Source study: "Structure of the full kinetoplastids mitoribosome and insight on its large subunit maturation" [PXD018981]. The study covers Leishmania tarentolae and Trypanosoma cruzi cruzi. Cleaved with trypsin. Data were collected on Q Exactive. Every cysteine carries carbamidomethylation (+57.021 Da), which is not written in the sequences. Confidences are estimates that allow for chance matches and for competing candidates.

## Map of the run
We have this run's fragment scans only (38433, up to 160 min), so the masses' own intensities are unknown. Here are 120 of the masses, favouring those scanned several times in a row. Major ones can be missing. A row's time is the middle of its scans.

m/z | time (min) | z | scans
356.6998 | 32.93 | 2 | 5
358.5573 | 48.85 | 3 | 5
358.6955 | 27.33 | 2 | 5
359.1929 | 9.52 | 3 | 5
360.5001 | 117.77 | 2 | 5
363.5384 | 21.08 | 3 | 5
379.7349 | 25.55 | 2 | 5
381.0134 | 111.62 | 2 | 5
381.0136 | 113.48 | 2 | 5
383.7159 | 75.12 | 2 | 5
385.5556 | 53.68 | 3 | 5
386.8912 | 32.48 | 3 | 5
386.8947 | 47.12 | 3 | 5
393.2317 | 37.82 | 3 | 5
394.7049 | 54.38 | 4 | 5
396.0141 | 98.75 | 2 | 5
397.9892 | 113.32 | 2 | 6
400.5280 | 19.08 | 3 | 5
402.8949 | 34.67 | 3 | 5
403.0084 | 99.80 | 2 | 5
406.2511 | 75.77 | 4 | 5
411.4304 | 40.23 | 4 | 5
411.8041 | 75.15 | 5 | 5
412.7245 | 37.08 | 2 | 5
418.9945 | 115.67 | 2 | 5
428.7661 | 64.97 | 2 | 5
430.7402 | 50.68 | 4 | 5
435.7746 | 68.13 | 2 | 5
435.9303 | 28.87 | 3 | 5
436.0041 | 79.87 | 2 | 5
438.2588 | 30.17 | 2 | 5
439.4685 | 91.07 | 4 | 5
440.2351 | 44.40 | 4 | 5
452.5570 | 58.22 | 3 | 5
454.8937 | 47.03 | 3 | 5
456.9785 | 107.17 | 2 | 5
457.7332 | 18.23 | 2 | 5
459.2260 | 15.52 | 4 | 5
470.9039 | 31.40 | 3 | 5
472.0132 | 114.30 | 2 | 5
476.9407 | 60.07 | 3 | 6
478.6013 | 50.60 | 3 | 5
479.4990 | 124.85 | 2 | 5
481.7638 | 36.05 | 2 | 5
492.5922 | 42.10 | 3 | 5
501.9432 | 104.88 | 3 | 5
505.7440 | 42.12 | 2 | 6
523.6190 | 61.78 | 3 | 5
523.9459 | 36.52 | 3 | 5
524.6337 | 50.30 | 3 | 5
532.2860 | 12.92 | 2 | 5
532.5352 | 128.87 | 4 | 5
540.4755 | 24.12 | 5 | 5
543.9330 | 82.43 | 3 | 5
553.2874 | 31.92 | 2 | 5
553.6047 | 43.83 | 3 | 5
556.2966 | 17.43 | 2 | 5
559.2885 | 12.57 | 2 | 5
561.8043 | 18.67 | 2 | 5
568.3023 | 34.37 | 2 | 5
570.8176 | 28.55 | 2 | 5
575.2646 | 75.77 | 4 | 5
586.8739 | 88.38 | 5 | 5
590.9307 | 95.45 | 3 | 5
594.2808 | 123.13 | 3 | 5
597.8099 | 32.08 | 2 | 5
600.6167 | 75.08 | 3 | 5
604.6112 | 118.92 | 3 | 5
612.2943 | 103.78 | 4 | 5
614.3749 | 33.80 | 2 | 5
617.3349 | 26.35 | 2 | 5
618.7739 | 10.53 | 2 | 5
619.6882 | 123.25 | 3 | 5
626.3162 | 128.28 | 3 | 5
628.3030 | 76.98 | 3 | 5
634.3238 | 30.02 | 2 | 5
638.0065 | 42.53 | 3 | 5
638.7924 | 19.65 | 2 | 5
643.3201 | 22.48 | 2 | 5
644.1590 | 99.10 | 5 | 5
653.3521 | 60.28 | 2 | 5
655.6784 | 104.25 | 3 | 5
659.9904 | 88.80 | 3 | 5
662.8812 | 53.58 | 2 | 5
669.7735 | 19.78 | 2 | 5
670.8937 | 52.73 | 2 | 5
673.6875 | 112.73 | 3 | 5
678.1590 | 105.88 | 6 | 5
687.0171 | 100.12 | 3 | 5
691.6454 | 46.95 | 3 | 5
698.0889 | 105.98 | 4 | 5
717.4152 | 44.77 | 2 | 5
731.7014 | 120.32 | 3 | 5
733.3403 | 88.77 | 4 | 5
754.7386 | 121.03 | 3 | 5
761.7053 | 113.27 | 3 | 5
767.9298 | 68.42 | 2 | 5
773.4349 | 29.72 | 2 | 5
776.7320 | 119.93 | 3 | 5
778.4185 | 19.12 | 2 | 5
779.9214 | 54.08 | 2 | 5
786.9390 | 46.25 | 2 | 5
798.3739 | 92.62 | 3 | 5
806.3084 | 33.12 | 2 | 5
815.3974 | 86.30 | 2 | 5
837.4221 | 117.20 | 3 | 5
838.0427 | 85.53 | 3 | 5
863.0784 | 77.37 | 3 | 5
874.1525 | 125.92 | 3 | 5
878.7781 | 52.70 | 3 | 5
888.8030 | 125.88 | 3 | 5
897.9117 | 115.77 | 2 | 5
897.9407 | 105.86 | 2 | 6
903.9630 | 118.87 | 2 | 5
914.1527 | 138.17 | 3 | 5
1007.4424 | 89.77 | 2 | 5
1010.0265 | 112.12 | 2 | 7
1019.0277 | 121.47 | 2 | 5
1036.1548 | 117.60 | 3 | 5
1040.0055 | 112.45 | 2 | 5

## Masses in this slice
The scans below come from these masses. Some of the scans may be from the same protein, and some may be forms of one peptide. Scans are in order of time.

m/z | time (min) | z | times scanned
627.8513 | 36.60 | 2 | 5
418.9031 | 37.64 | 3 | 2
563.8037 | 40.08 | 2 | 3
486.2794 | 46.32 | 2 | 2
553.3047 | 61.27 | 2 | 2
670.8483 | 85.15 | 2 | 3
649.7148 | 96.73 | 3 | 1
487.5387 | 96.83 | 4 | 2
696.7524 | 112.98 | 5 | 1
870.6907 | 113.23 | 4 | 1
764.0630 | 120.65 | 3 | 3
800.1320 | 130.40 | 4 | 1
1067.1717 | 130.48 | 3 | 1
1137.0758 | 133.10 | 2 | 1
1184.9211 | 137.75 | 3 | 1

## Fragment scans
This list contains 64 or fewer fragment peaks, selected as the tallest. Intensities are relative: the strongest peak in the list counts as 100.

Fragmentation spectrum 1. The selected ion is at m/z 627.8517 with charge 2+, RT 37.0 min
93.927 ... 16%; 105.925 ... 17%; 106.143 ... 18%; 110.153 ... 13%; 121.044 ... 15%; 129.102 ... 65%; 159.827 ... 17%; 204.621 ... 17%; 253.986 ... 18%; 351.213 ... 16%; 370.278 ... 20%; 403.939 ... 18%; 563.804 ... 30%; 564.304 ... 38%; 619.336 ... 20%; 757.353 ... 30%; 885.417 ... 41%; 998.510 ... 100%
Candidates, best first: {"KKLQQAYYGR": "good, 90%"}
Interpreted peaks:
93.927 ... 16% unknown; 105.925 ... 17% unknown; 106.143 ... 18% unknown; 110.153 ... 13% unknown; 121.044 ... 15% unknown; 129.102 ... 65% unknown; 159.827 ... 17% unknown; 204.621 ... 17% unknown; 253.986 ... 18% unknown; 351.213 ... 16% unknown; 370.278 ... 20% b3; 403.939 ... 18% unknown; 563.804 ... 30% y9++; 564.304 ... 38% y9++ M+1; 619.336 ... 20% precursor-NH3++; 757.353 ... 30% y6; 885.417 ... 41% y7; 998.510 ... 100% y8

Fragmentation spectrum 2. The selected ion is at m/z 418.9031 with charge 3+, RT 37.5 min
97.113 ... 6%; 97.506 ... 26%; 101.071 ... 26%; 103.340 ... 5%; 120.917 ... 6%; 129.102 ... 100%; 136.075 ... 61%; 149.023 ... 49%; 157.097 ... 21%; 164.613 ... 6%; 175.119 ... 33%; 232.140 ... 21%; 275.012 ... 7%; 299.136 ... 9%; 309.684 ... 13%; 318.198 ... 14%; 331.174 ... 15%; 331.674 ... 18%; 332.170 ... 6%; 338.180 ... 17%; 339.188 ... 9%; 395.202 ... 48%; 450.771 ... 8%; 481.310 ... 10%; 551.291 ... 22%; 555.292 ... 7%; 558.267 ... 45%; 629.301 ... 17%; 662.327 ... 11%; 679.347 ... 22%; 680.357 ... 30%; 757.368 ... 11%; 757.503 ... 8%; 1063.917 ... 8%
Candidates, best first: {"KKLQQAYYGR": "firm, 99%"}
Interpreted peaks:
97.113 ... 6% unknown; 97.506 ... 26% unknown; 101.071 ... 26% Q immonium; 103.340 ... 5% unknown; 120.917 ... 6% unknown; 129.102 ... 100% b2++; 136.075 ... 61% Y immonium; 149.023 ... 49% unknown; 157.097 ... 21% unknown; 164.613 ... 6% unknown; 175.119 ... 33% y1; 232.140 ... 21% y2; 275.012 ... 7% unknown; 299.136 ... 9% unknown; 309.684 ... 13% unknown; 318.198 ... 14% unknown; 331.174 ... 15% unknown; 331.674 ... 18% unknown; 332.170 ... 6% unknown; 338.180 ... 17% unknown; 339.188 ... 9% unknown; 395.202 ... 48% y3; 450.771 ... 8% unknown; 481.310 ... 10% b4-NH3; 551.291 ... 22% unknown; 555.292 ... 7% y9-NH3++; 558.267 ... 45% y4; 629.301 ... 17% y5; 662.327 ... 11% unknown; 679.347 ... 22% unknown; 680.357 ... 30% unknown; 757.368 ... 11% y6; 757.503 ... 8% unknown; 1063.917 ... 8% unknown

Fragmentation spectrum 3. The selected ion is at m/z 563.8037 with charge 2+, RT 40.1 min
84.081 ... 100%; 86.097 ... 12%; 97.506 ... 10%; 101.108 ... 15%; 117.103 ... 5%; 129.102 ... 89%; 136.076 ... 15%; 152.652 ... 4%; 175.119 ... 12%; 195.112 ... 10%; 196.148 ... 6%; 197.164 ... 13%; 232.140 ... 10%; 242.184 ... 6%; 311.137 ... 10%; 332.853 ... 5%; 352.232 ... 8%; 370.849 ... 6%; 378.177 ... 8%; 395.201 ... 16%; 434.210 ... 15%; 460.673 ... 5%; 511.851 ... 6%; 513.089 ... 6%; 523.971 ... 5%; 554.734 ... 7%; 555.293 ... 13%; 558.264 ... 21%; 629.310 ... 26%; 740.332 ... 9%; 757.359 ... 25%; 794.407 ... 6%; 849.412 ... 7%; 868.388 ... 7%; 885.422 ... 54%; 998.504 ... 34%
Compared with scan 2, the neutral mass is about 128.09 Da lighter. Shared peaks include that scan's y1, y2, y3, y4, y5 and y6.
Candidates, best first: {"KLQQAYYGR": "firm, 99%"}
Interpreted peaks:
84.081 ... 100% K-NH3 immonium; 86.097 ... 12% L/I immonium; 97.506 ... 10% unknown; 101.108 ... 15% a1; 117.103 ... 5% unknown; 129.102 ... 89% unknown; 136.076 ... 15% Y immonium; 152.652 ... 4% unknown; 175.119 ... 12% y1; 195.112 ... 10% unknown; 196.148 ... 6% unknown; 197.164 ... 13% unknown; 232.140 ... 10% y2; 242.184 ... 6% b2; 311.137 ... 10% unknown; 332.853 ... 5% unknown; 352.232 ... 8% b3-H2O; 370.849 ... 6% unknown; 378.177 ... 8% y3-NH3; 395.201 ... 16% y3; 434.210 ... 15% unknown; 460.673 ... 5% unknown; 511.851 ... 6% unknown; 513.089 ... 6% unknown; 523.971 ... 5% unknown; 554.734 ... 7% unknown; 555.293 ... 13% precursor-NH3++; 558.264 ... 21% y4; 629.310 ... 26% y5; 740.332 ... 9% y6-NH3; 757.359 ... 25% y6; 794.407 ... 6% unknown; 849.412 ... 7% unknown; 868.388 ... 7% y7-NH3; 885.422 ... 54% y7; 998.504 ... 34% y8

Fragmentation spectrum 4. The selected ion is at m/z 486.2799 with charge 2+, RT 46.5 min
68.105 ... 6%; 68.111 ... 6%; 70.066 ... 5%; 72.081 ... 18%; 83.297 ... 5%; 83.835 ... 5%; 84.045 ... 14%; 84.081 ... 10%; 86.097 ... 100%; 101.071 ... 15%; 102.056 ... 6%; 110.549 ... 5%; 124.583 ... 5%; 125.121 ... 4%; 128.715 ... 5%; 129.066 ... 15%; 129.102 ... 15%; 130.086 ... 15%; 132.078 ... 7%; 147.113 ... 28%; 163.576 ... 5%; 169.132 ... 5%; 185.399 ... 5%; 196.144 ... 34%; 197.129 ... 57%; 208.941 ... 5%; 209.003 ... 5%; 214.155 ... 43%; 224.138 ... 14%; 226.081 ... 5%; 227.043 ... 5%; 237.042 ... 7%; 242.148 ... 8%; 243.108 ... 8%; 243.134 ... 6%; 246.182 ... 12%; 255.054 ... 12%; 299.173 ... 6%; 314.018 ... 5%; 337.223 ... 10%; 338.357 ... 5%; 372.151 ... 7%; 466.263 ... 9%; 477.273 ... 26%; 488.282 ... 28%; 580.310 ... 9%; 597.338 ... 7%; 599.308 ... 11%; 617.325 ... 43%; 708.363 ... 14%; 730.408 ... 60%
Candidates, best first: {"QILENQVK": "firm, 99%"}
Interpreted peaks:
68.105 ... 6% unknown; 68.111 ... 6% unknown; 70.066 ... 5% unknown; 72.081 ... 18% V immonium; 83.297 ... 5% unknown; 83.835 ... 5% unknown; 84.045 ... 14% E-H2O immonium; 84.081 ... 10% K-NH3 immonium; 86.097 ... 100% L/I immonium; 101.071 ... 15% a1; 102.056 ... 6% E immonium; 110.549 ... 5% unknown; 124.583 ... 5% unknown; 125.121 ... 4% unknown; 128.715 ... 5% unknown; 129.066 ... 15% unknown; 129.102 ... 15% y1-H2O; 130.086 ... 15% y1-NH3; 132.078 ... 7% unknown; 147.113 ... 28% y1; 163.576 ... 5% unknown; 169.132 ... 5% unknown; 185.399 ... 5% unknown; 196.144 ... 34% unknown; 197.129 ... 57% unknown; 208.941 ... 5% unknown; 209.003 ... 5% unknown; 214.155 ... 43% a2; 224.138 ... 14% b2-H2O; 226.081 ... 5% unknown; 227.043 ... 5% unknown; 237.042 ... 7% unknown; 242.148 ... 8% b2; 243.108 ... 8% internal-NQ; 243.134 ... 6% internal-LE; 246.182 ... 12% y2; 255.054 ... 12% unknown; 299.173 ... 6% unknown; 314.018 ... 5% unknown; 337.223 ... 10% b3-H2O; 338.357 ... 5% unknown; 372.151 ... 7% internal-ENQ; 466.263 ... 9% b4-H2O; 477.273 ... 26% precursor-H2O++; 488.282 ... 28% y4; 580.310 ... 9% b5-H2O; 597.338 ... 7% unknown; 599.308 ... 11% y5-H2O; 617.325 ... 43% y5; 708.363 ... 14% b6-H2O; 730.408 ... 60% y6

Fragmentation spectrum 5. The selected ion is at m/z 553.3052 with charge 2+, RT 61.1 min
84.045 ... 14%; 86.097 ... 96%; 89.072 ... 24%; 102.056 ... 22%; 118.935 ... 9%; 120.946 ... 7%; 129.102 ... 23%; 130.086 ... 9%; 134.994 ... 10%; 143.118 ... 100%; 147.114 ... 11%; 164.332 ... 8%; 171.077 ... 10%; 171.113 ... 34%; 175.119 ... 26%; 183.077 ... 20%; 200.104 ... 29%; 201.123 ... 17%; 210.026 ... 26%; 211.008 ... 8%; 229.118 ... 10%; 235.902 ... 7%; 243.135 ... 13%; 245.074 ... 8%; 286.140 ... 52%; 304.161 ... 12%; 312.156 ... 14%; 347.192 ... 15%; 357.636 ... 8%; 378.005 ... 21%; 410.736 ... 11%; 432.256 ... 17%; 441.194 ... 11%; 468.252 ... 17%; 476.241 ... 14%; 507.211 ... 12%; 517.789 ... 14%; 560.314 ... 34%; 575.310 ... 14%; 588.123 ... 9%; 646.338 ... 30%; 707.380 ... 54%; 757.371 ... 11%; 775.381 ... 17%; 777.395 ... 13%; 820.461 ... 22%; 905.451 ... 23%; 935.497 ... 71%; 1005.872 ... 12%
Candidates, best first: {"AVDLFQKER": "firm, 99%"}
Interpreted peaks:
84.045 ... 14% E-H2O immonium; 86.097 ... 96% L/I immonium; 89.072 ... 24% unknown; 102.056 ... 22% E immonium; 118.935 ... 9% unknown; 120.946 ... 7% unknown; 129.102 ... 23% unknown; 130.086 ... 9% unknown; 134.994 ... 10% unknown; 143.118 ... 100% a2; 147.114 ... 11% unknown; 164.332 ... 8% unknown; 171.077 ... 10% unknown; 171.113 ... 34% b2; 175.119 ... 26% y1; 183.077 ... 20% unknown; 200.104 ... 29% unknown; 201.123 ... 17% internal-DL-CO; 210.026 ... 26% unknown; 211.008 ... 8% unknown; 229.118 ... 10% internal-DL; 235.902 ... 7% unknown; 243.135 ... 13% unknown; 245.074 ... 8% unknown; 286.140 ... 52% b3; 304.161 ... 12% y2; 312.156 ... 14% unknown; 347.192 ... 15% unknown; 357.636 ... 8% unknown; 378.005 ... 21% unknown; 410.736 ... 11% y6++; 432.256 ... 17% y3; 441.194 ... 11% unknown; 468.252 ... 17% y7++; 476.241 ... 14% unknown; 507.211 ... 12% unknown; 517.789 ... 14% y8++; 560.314 ... 34% y4; 575.310 ... 14% unknown; 588.123 ... 9% unknown; 646.338 ... 30% unknown; 707.380 ... 54% y5; 757.371 ... 11% unknown; 775.381 ... 17% unknown; 777.395 ... 13% unknown; 820.461 ... 22% y6; 905.451 ... 23% unknown; 935.497 ... 71% y7; 1005.872 ... 12% unknown

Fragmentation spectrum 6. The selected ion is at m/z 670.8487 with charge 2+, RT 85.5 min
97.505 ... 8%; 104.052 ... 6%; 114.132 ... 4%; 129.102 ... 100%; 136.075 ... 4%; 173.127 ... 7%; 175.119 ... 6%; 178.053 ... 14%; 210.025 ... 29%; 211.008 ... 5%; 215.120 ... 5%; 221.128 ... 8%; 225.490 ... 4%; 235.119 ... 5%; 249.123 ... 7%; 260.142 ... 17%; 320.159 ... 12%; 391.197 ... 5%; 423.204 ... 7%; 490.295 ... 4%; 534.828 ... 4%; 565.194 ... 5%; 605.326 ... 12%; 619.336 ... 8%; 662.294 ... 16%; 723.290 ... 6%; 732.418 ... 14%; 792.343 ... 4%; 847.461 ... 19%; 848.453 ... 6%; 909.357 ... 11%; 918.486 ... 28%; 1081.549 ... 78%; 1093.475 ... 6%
Candidates, best first: {"MKYAN[+0.9840]LELTTR": "firm, 99%"}
Interpreted peaks:
97.505 ... 8% unknown; 104.052 ... 6% M immonium; 114.132 ... 4% unknown; 129.102 ... 100% unknown; 136.075 ... 4% Y immonium; 173.127 ... 7% unknown; 175.119 ... 6% y1; 178.053 ... 14% unknown; 210.025 ... 29% unknown; 211.008 ... 5% unknown; 215.120 ... 5% unknown; 221.128 ... 8% unknown; 225.490 ... 4% unknown; 235.119 ... 5% unknown; 249.123 ... 7% unknown; 260.142 ... 17% b2; 320.159 ... 12% unknown; 391.197 ... 5% unknown; 423.204 ... 7% b3; 490.295 ... 4% y4; 534.828 ... 4% unknown; 565.194 ... 5% unknown; 605.326 ... 12% y10++; 619.336 ... 8% y5; 662.294 ... 16% unknown; 723.290 ... 6% unknown; 732.418 ... 14% y6; 792.343 ... 4% unknown; 847.461 ... 19% y7; 848.453 ... 6% unknown; 909.357 ... 11% unknown; 918.486 ... 28% y8; 1081.549 ... 78% y9; 1093.475 ... 6% unknown

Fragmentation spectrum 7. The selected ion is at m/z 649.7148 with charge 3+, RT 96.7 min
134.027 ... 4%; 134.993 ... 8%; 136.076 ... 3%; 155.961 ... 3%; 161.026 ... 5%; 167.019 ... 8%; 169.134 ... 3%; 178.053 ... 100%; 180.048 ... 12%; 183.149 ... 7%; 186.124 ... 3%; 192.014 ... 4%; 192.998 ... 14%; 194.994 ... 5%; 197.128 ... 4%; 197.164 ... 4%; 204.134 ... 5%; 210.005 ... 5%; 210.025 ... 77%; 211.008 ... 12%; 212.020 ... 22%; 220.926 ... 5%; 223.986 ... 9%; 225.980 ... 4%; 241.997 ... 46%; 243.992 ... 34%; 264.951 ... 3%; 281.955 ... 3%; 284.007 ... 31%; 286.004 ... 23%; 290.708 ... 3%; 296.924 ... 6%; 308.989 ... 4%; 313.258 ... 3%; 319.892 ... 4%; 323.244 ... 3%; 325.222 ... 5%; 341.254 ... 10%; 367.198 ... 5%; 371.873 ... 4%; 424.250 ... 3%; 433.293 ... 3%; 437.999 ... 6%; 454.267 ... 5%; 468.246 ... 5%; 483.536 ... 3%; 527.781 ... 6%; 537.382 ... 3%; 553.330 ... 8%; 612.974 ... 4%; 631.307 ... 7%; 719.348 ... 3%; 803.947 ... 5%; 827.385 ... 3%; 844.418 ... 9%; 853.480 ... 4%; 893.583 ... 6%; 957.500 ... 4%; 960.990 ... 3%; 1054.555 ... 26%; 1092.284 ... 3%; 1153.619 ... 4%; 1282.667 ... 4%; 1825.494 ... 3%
Candidates, best first: {"KLVPVKEVPLNVYTYGK": "firm, 99%"}
Interpreted peaks:
134.027 ... 4% unknown; 134.993 ... 8% unknown; 136.076 ... 3% Y immonium; 155.961 ... 3% unknown; 161.026 ... 5% unknown; 167.019 ... 8% unknown; 169.134 ... 3% unknown; 178.053 ... 100% unknown; 180.048 ... 12% unknown; 183.149 ... 7% unknown; 186.124 ... 3% y2-H2O; 192.014 ... 4% unknown; 192.998 ... 14% unknown; 194.994 ... 5% unknown; 197.128 ... 4% unknown; 197.164 ... 4% unknown; 204.134 ... 5% y2; 210.005 ... 5% unknown; 210.025 ... 77% unknown; 211.008 ... 12% unknown; 212.020 ... 22% unknown; 220.926 ... 5% unknown; 223.986 ... 9% unknown; 225.980 ... 4% unknown; 241.997 ... 46% unknown; 243.992 ... 34% unknown; 264.951 ... 3% unknown; 281.955 ... 3% unknown; 284.007 ... 31% unknown; 286.004 ... 23% unknown; 290.708 ... 3% unknown; 296.924 ... 6% unknown; 308.989 ... 4% unknown; 313.258 ... 3% a3; 319.892 ... 4% unknown; 323.244 ... 3% b3-H2O; 325.222 ... 5% unknown; 341.254 ... 10% b3; 367.198 ... 5% y3; 371.873 ... 4% unknown; 424.250 ... 3% unknown; 433.293 ... 3% unknown; 437.999 ... 6% unknown; 454.267 ... 5% unknown; 468.246 ... 5% y4; 483.536 ... 3% unknown; 527.781 ... 6% y9++; 537.382 ... 3% unknown; 553.330 ... 8% unknown; 612.974 ... 4% unknown; 631.307 ... 7% y5; 719.348 ... 3% unknown; 803.947 ... 5% y14++; 827.385 ... 3% y7-NH3; 844.418 ... 9% y7; 853.480 ... 4% y15++; 893.583 ... 6% b8; 957.500 ... 4% y8; 960.990 ... 3% unknown; 1054.555 ... 26% y9; 1092.284 ... 3% unknown; 1153.619 ... 4% y10; 1282.667 ... 4% y11; 1825.494 ... 3% unknown

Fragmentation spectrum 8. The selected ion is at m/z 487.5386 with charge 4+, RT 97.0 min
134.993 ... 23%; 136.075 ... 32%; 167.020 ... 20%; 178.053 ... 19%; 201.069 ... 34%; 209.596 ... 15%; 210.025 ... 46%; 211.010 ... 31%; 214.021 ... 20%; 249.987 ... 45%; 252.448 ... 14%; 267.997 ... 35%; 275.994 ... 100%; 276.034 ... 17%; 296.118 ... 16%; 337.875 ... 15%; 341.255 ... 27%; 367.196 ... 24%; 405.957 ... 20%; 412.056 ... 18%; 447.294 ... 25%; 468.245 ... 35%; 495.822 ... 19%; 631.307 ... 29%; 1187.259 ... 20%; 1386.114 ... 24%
The same neutral mass as scan 7, in a different charge state and at about the same time. Shared peaks include scan 7's b3, y3, y4 and y5.
Candidates, best first: {"KLVPVKEVPLNVYTYGK": "good, 90%"}
Interpreted peaks:
134.993 ... 23% unknown; 136.075 ... 32% Y immonium; 167.020 ... 20% unknown; 178.053 ... 19% unknown; 201.069 ... 34% unknown; 209.596 ... 15% unknown; 210.025 ... 46% unknown; 211.010 ... 31% unknown; 214.021 ... 20% unknown; 249.987 ... 45% unknown; 252.448 ... 14% unknown; 267.997 ... 35% unknown; 275.994 ... 100% unknown; 276.034 ... 17% unknown; 296.118 ... 16% unknown; 337.875 ... 15% unknown; 341.255 ... 27% b3; 367.196 ... 24% y3; 405.957 ... 20% unknown; 412.056 ... 18% unknown; 447.294 ... 25% b8++; 468.245 ... 35% y4; 495.822 ... 19% b9++; 631.307 ... 29% y5; 1187.259 ... 20% unknown; 1386.114 ... 24% unknown

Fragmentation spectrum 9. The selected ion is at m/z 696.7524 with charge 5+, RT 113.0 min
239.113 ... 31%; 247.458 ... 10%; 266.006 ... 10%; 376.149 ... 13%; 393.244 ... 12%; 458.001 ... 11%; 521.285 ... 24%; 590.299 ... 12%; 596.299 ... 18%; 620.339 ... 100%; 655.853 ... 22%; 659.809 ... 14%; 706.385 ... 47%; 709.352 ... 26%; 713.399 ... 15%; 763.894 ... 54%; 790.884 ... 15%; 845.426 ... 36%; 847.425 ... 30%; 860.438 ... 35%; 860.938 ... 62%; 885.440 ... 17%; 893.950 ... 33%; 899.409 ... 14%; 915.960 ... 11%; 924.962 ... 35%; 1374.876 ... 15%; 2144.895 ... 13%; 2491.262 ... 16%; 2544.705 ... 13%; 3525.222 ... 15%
Candidates, best first: {"SGKPSDTPEYKQVYLPYDTAPTPLELERER": "good, 90%"}
Interpreted peaks:
239.113 ... 31% unknown; 247.458 ... 10% unknown; 266.006 ... 10% unknown; 376.149 ... 13% internal-PYD; 393.244 ... 12% unknown; 458.001 ... 11% unknown; 521.285 ... 24% y8++; 590.299 ... 12% unknown; 596.299 ... 18% y15+++; 620.339 ... 100% y10++; 655.853 ... 22% y11++; 659.809 ... 14% unknown; 706.385 ... 47% y12++; 709.352 ... 26% b13++; 713.399 ... 15% unknown; 763.894 ... 54% y13++; 790.884 ... 15% b14++; 845.426 ... 36% y14++; 847.425 ... 30% b15++; 860.438 ... 35% unknown; 860.938 ... 62% unknown; 885.440 ... 17% y15-NH3++; 893.950 ... 33% y15++; 899.409 ... 14% b9; 915.960 ... 11% unknown; 924.962 ... 35% unknown; 1374.876 ... 15% unknown; 2144.895 ... 13% unknown; 2491.262 ... 16% unknown; 2544.705 ... 13% unknown; 3525.222 ... 15% unknown

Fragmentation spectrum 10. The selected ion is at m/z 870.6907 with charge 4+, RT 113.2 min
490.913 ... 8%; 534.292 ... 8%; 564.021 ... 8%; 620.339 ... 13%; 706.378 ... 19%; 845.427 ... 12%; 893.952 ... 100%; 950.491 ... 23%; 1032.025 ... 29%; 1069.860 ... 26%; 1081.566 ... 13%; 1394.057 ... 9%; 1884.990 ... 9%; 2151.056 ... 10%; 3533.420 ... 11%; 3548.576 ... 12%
Same neutral mass as scan 9, in a different charge state and at about the same time. The peaks in common include scan 9's y10++, y12++, y14++ and y15++.
Candidates, best first: {"SGKPSDTPEYKQVYLPYDTAPTPLELERER": "good, 90%"}
Interpreted peaks:
490.913 ... 8% unknown; 534.292 ... 8% unknown; 564.021 ... 8% unknown; 620.339 ... 13% y10++; 706.378 ... 19% y12++; 845.427 ... 12% y14++; 893.952 ... 100% y15++; 950.491 ... 23% y16++; 1032.025 ... 29% y17++; 1069.860 ... 26% y27+++; 1081.566 ... 13% y18++; 1394.057 ... 9% unknown; 1884.990 ... 9% unknown; 2151.056 ... 10% unknown; 3533.420 ... 11% unknown; 3548.576 ... 12% unknown

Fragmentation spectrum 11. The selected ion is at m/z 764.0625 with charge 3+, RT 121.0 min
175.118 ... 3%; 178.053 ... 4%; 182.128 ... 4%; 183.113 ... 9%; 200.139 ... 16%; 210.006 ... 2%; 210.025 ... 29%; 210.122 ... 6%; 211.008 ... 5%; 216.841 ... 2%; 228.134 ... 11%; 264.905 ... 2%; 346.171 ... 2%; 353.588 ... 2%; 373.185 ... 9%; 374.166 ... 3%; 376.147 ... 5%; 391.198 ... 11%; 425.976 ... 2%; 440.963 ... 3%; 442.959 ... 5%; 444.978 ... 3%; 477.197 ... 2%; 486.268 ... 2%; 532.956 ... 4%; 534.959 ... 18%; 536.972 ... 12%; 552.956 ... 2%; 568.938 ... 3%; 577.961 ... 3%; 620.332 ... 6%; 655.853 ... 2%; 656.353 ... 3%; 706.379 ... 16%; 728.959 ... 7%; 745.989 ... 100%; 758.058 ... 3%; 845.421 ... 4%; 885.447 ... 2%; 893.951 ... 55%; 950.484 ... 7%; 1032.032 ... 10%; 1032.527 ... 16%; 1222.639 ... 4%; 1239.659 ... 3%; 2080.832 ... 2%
Compared with scan 9, this peptide measures about 1189.56 Da lighter. Shared peaks include that scan's y10++, y11++, y12++, y14++ and y15++.
Candidates, best first: {"QVYLPYDTAPTPLELERER": "good, 90%"}
Interpreted peaks:
175.118 ... 3% y1; 178.053 ... 4% unknown; 182.128 ... 4% unknown; 183.113 ... 9% unknown; 200.139 ... 16% a2; 210.006 ... 2% unknown; 210.025 ... 29% unknown; 210.122 ... 6% b2-H2O; 211.008 ... 5% unknown; 216.841 ... 2% unknown; 228.134 ... 11% b2; 264.905 ... 2% unknown; 346.171 ... 2% unknown; 353.588 ... 2% unknown; 373.185 ... 9% b3-H2O; 374.166 ... 3% b3-NH3; 376.147 ... 5% internal-PYD; 391.198 ... 11% b3; 425.976 ... 2% unknown; 440.963 ... 3% unknown; 442.959 ... 5% unknown; 444.978 ... 3% unknown; 477.197 ... 2% internal-PYDT; 486.268 ... 2% b4-H2O; 532.956 ... 4% unknown; 534.959 ... 18% unknown; 536.972 ... 12% unknown; 552.956 ... 2% unknown; 568.938 ... 3% unknown; 577.961 ... 3% unknown; 620.332 ... 6% y10++; 655.853 ... 2% y11++; 656.353 ... 3% y11++ M+1; 706.379 ... 16% y12++; 728.959 ... 7% unknown; 745.989 ... 100% unknown; 758.058 ... 3% precursor-H2O+++; 845.421 ... 4% y14++; 885.447 ... 2% y15-NH3++; 893.951 ... 55% y15++; 950.484 ... 7% y16++; 1032.032 ... 10% y17++; 1032.527 ... 16% y17++ M+1; 1222.639 ... 4% y10-NH3; 1239.659 ... 3% y10; 2080.832 ... 2% unknown

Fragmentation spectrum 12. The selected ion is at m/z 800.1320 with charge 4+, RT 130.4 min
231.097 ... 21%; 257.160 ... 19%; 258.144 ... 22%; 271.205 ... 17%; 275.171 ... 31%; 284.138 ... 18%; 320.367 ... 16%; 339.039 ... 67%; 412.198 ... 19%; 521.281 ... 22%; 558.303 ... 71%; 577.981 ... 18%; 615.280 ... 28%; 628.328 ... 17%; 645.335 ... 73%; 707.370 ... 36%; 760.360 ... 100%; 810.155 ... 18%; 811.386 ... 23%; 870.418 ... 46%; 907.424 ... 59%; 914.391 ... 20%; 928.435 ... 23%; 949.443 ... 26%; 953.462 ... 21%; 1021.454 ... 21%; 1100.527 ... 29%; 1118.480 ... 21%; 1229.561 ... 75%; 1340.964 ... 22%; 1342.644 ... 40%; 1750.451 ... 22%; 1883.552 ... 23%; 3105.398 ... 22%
Candidates, best first: {"LAAQHWYTEELFSKETQNNFDSPWQK": "firm, 99%"}
Interpreted peaks:
231.097 ... 21% internal-TE; 257.160 ... 19% y2-H2O; 258.144 ... 22% y2-NH3; 271.205 ... 17% unknown; 275.171 ... 31% y2; 284.138 ... 18% internal-PW; 320.367 ... 16% unknown; 339.039 ... 67% unknown; 412.198 ... 19% internal-PWQ; 521.281 ... 22% b5; 558.303 ... 71% y4; 577.981 ... 18% unknown; 615.280 ... 28% b10++; 628.328 ... 17% unknown; 645.335 ... 73% y5; 707.370 ... 36% b6; 760.360 ... 100% y6; 810.155 ... 18% unknown; 811.386 ... 23% y13++; 870.418 ... 46% b7; 907.424 ... 59% y7; 914.391 ... 20% unknown; 928.435 ... 23% y15++; 949.443 ... 26% unknown; 953.462 ... 21% b8-H2O; 1021.454 ... 21% y8; 1100.527 ... 29% b9; 1118.480 ... 21% y9-NH3; 1229.561 ... 75% b10; 1340.964 ... 22% unknown; 1342.644 ... 40% b11; 1750.451 ... 22% unknown; 1883.552 ... 23% unknown; 3105.398 ... 22% unknown

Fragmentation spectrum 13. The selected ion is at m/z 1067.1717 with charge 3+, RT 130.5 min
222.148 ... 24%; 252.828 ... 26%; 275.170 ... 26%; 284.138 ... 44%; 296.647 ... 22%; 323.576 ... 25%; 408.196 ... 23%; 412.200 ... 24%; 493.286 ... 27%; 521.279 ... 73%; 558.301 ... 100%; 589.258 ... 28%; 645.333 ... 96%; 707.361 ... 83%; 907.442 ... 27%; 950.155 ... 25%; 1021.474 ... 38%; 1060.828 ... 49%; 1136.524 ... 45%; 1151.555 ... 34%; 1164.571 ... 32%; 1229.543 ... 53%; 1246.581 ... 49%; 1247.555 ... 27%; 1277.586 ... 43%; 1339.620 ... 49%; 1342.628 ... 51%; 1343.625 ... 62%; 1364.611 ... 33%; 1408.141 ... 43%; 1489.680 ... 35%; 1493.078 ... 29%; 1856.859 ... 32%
Candidates, best first: {"LAAQHWYTEELFSKETQNNFDSPWQK isolated at M+2": "tentative, 40%", "LAAQHWYTEELFSKETQN[+0.9840]NFDSPWQK isolated at M+1": "tentative, 40%", "something else": "speculative, 20%"}
Either deamidation, or the instrument picked a heavier isotope.
Interpreted peaks for the leading candidate:
222.148 ... 24% unknown; 252.828 ... 26% unknown; 275.170 ... 26% y2; 284.138 ... 44% internal-PW; 296.647 ... 22% unknown; 323.576 ... 25% unknown; 408.196 ... 23% internal-AAQH; 412.200 ... 24% unknown; 493.286 ... 27% a5; 521.279 ... 73% b5; 558.301 ... 100% y4; 589.258 ... 28% unknown; 645.333 ... 96% y5; 707.361 ... 83% b6; 907.442 ... 27% y7; 950.155 ... 25% unknown; 1021.474 ... 38% y8; 1060.828 ... 49% precursor-NH3+++; 1136.524 ... 45% unknown; 1151.555 ... 34% unknown; 1164.571 ... 32% unknown; 1229.543 ... 53% b10; 1246.581 ... 49% unknown; 1247.555 ... 27% unknown; 1277.586 ... 43% unknown; 1339.620 ... 49% unknown; 1342.628 ... 51% b11; 1343.625 ... 62% b11 M+1; 1364.611 ... 33% y11; 1408.141 ... 43% unknown; 1489.680 ... 35% unknown; 1493.078 ... 29% unknown; 1856.859 ... 32% unknown

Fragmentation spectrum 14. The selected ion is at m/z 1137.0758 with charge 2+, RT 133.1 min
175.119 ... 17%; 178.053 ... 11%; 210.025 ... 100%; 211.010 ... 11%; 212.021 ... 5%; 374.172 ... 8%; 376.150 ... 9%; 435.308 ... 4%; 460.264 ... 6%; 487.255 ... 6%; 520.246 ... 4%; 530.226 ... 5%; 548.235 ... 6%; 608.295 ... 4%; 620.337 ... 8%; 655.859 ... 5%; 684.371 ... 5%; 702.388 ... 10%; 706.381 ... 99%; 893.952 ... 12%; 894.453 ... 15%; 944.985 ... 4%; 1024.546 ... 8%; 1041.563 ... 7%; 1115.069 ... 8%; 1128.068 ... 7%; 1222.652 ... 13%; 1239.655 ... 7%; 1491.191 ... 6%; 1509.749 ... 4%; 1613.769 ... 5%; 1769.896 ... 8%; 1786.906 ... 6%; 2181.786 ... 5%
Relative to scan 11, this peptide measures about 17.03 Da lighter. Recurring here: that scan's y1, y10, y10++, y11++, y12++ and y15++. Shifted by that mass: scan 11's b3 to 374.17.
Candidates, best first: {"[-17.0265]-QVYLPYDTAPTPLELERER": "firm, 99%"}
Interpreted peaks:
175.119 ... 17% y1; 178.053 ... 11% unknown; 210.025 ... 100% unknown; 211.010 ... 11% unknown; 212.021 ... 5% unknown; 374.172 ... 8% b3; 376.150 ... 9% internal-PYD; 435.308 ... 4% unknown; 460.264 ... 6% y3; 487.255 ... 6% b4; 520.246 ... 4% unknown; 530.226 ... 5% unknown; 548.235 ... 6% internal-PYDTA; 608.295 ... 4% unknown; 620.337 ... 8% y10++; 655.859 ... 5% y11++; 684.371 ... 5% y5-H2O; 702.388 ... 10% y5; 706.381 ... 99% y12++; 893.952 ... 12% y15++; 894.453 ... 15% y15++ M+1; 944.985 ... 4% unknown; 1024.546 ... 8% y8-NH3; 1041.563 ... 7% y8; 1115.069 ... 8% unknown; 1128.068 ... 7% precursor-H2O++; 1222.652 ... 13% y10-NH3; 1239.655 ... 7% y10; 1491.191 ... 6% unknown; 1509.749 ... 4% y13-NH3; 1613.769 ... 5% unknown; 1769.896 ... 8% y15-NH3; 1786.906 ... 6% y15; 2181.786 ... 5% unknown

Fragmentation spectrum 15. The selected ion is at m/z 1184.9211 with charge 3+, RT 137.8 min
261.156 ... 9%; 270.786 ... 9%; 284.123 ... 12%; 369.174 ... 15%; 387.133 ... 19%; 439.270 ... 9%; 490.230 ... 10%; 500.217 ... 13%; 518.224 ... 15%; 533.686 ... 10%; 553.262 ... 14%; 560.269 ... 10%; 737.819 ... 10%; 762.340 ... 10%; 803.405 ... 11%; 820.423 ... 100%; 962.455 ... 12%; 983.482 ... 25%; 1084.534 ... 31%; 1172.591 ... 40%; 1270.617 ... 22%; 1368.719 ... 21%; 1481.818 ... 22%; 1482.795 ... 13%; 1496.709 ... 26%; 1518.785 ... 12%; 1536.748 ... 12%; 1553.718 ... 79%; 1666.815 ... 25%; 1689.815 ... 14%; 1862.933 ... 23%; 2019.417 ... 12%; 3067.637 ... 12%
Candidates, best first: {"EGMSLPISIFKDQQDPVIGPEWTYPGIYENK isolated at M+1": "good, 90%"}
Interpreted peaks:
261.156 ... 9% y2; 270.786 ... 9% unknown; 284.123 ... 12% internal-GPE; 369.174 ... 15% unknown; 387.133 ... 19% b4-H2O; 439.270 ... 9% unknown; 490.230 ... 10% a5; 500.217 ... 13% b5-H2O; 518.224 ... 15% b5; 533.686 ... 10% unknown; 553.262 ... 14% y4; 560.269 ... 10% internal-PGIYE; 737.819 ... 10% unknown; 762.340 ... 10% unknown; 803.405 ... 11% unknown; 820.423 ... 100% y7; 962.455 ... 12% unknown; 983.482 ... 25% y8; 1084.534 ... 31% y9; 1172.591 ... 40% unknown; 1270.617 ... 22% y10; 1368.719 ... 21% unknown; 1481.818 ... 22% unknown; 1482.795 ... 13% unknown; 1496.709 ... 26% y12; 1518.785 ... 12% unknown; 1536.748 ... 12% unknown; 1553.718 ... 79% y13; 1666.815 ... 25% y14; 1689.815 ... 14% b15; 1862.933 ... 23% y16; 2019.417 ... 12% unknown; 3067.637 ... 12% unknown

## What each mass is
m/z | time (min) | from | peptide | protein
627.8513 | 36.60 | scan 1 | KKLQQAYYGR | Uncharacterized protein (A0A2V2VQD6)
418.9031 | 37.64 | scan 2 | KKLQQAYYGR | Uncharacterized protein (A0A2V2VQD6)
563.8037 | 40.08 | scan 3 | KLQQAYYGR | Uncharacterized protein (A0A2V2VQD6)
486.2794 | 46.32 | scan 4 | QILENQVK | Uncharacterized protein (A0A2V2VQD6)
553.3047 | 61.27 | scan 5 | AVDLFQKER | Uncharacterized protein (A0A2V2VQD6)
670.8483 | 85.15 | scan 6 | MKYAN[+0.9840]LELTTR | Uncharacterized protein (A0A640KMK1)
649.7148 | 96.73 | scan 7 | KLVPVKEVPLNVYTYGK | Uncharacterized protein (A0A2V2VQD6)
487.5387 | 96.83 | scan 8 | KLVPVKEVPLNVYTYGK | Uncharacterized protein (A0A2V2VQD6)
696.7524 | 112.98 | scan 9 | SGKPSDTPEYKQVYLPYDTAPTPLELERER | Uncharacterized protein (A0A2V2VQD6)
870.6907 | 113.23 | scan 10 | SGKPSDTPEYKQVYLPYDTAPTPLELERER | Uncharacterized protein (A0A2V2VQD6)
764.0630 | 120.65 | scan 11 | QVYLPYDTAPTPLELERER | Uncharacterized protein (A0A2V2VQD6)
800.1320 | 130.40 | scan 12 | LAAQHWYTEELFSKETQNNFDSPWQK | Uncharacterized protein (A0A2V2VQD6)
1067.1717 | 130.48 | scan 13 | LAAQHWYTEELFSKETQNNFDSPWQK isolated at M+2 (uncertain) | Uncharacterized protein (A0A2V2VQD6)
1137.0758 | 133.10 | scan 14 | [-17.0265]-QVYLPYDTAPTPLELERER | Uncharacterized protein (A0A2V2VQD6)
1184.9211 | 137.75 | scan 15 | EGMSLPISIFKDQQDPVIGPEWTYPGIYENK isolated at M+1 | Uncharacterized protein (A0A2V2VQD6)

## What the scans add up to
- Scans 1, 2, 3, 4, 5, 7, 8, 9, 10, 11, 12, 13, 14 and 15: 9 peptides of Uncharacterized protein (C3747_240g56, A0A2V2VQD6, Trypanosoma cruzi). These scans cover residues 20-59, 64-145 and 162-170 of its 200 residues.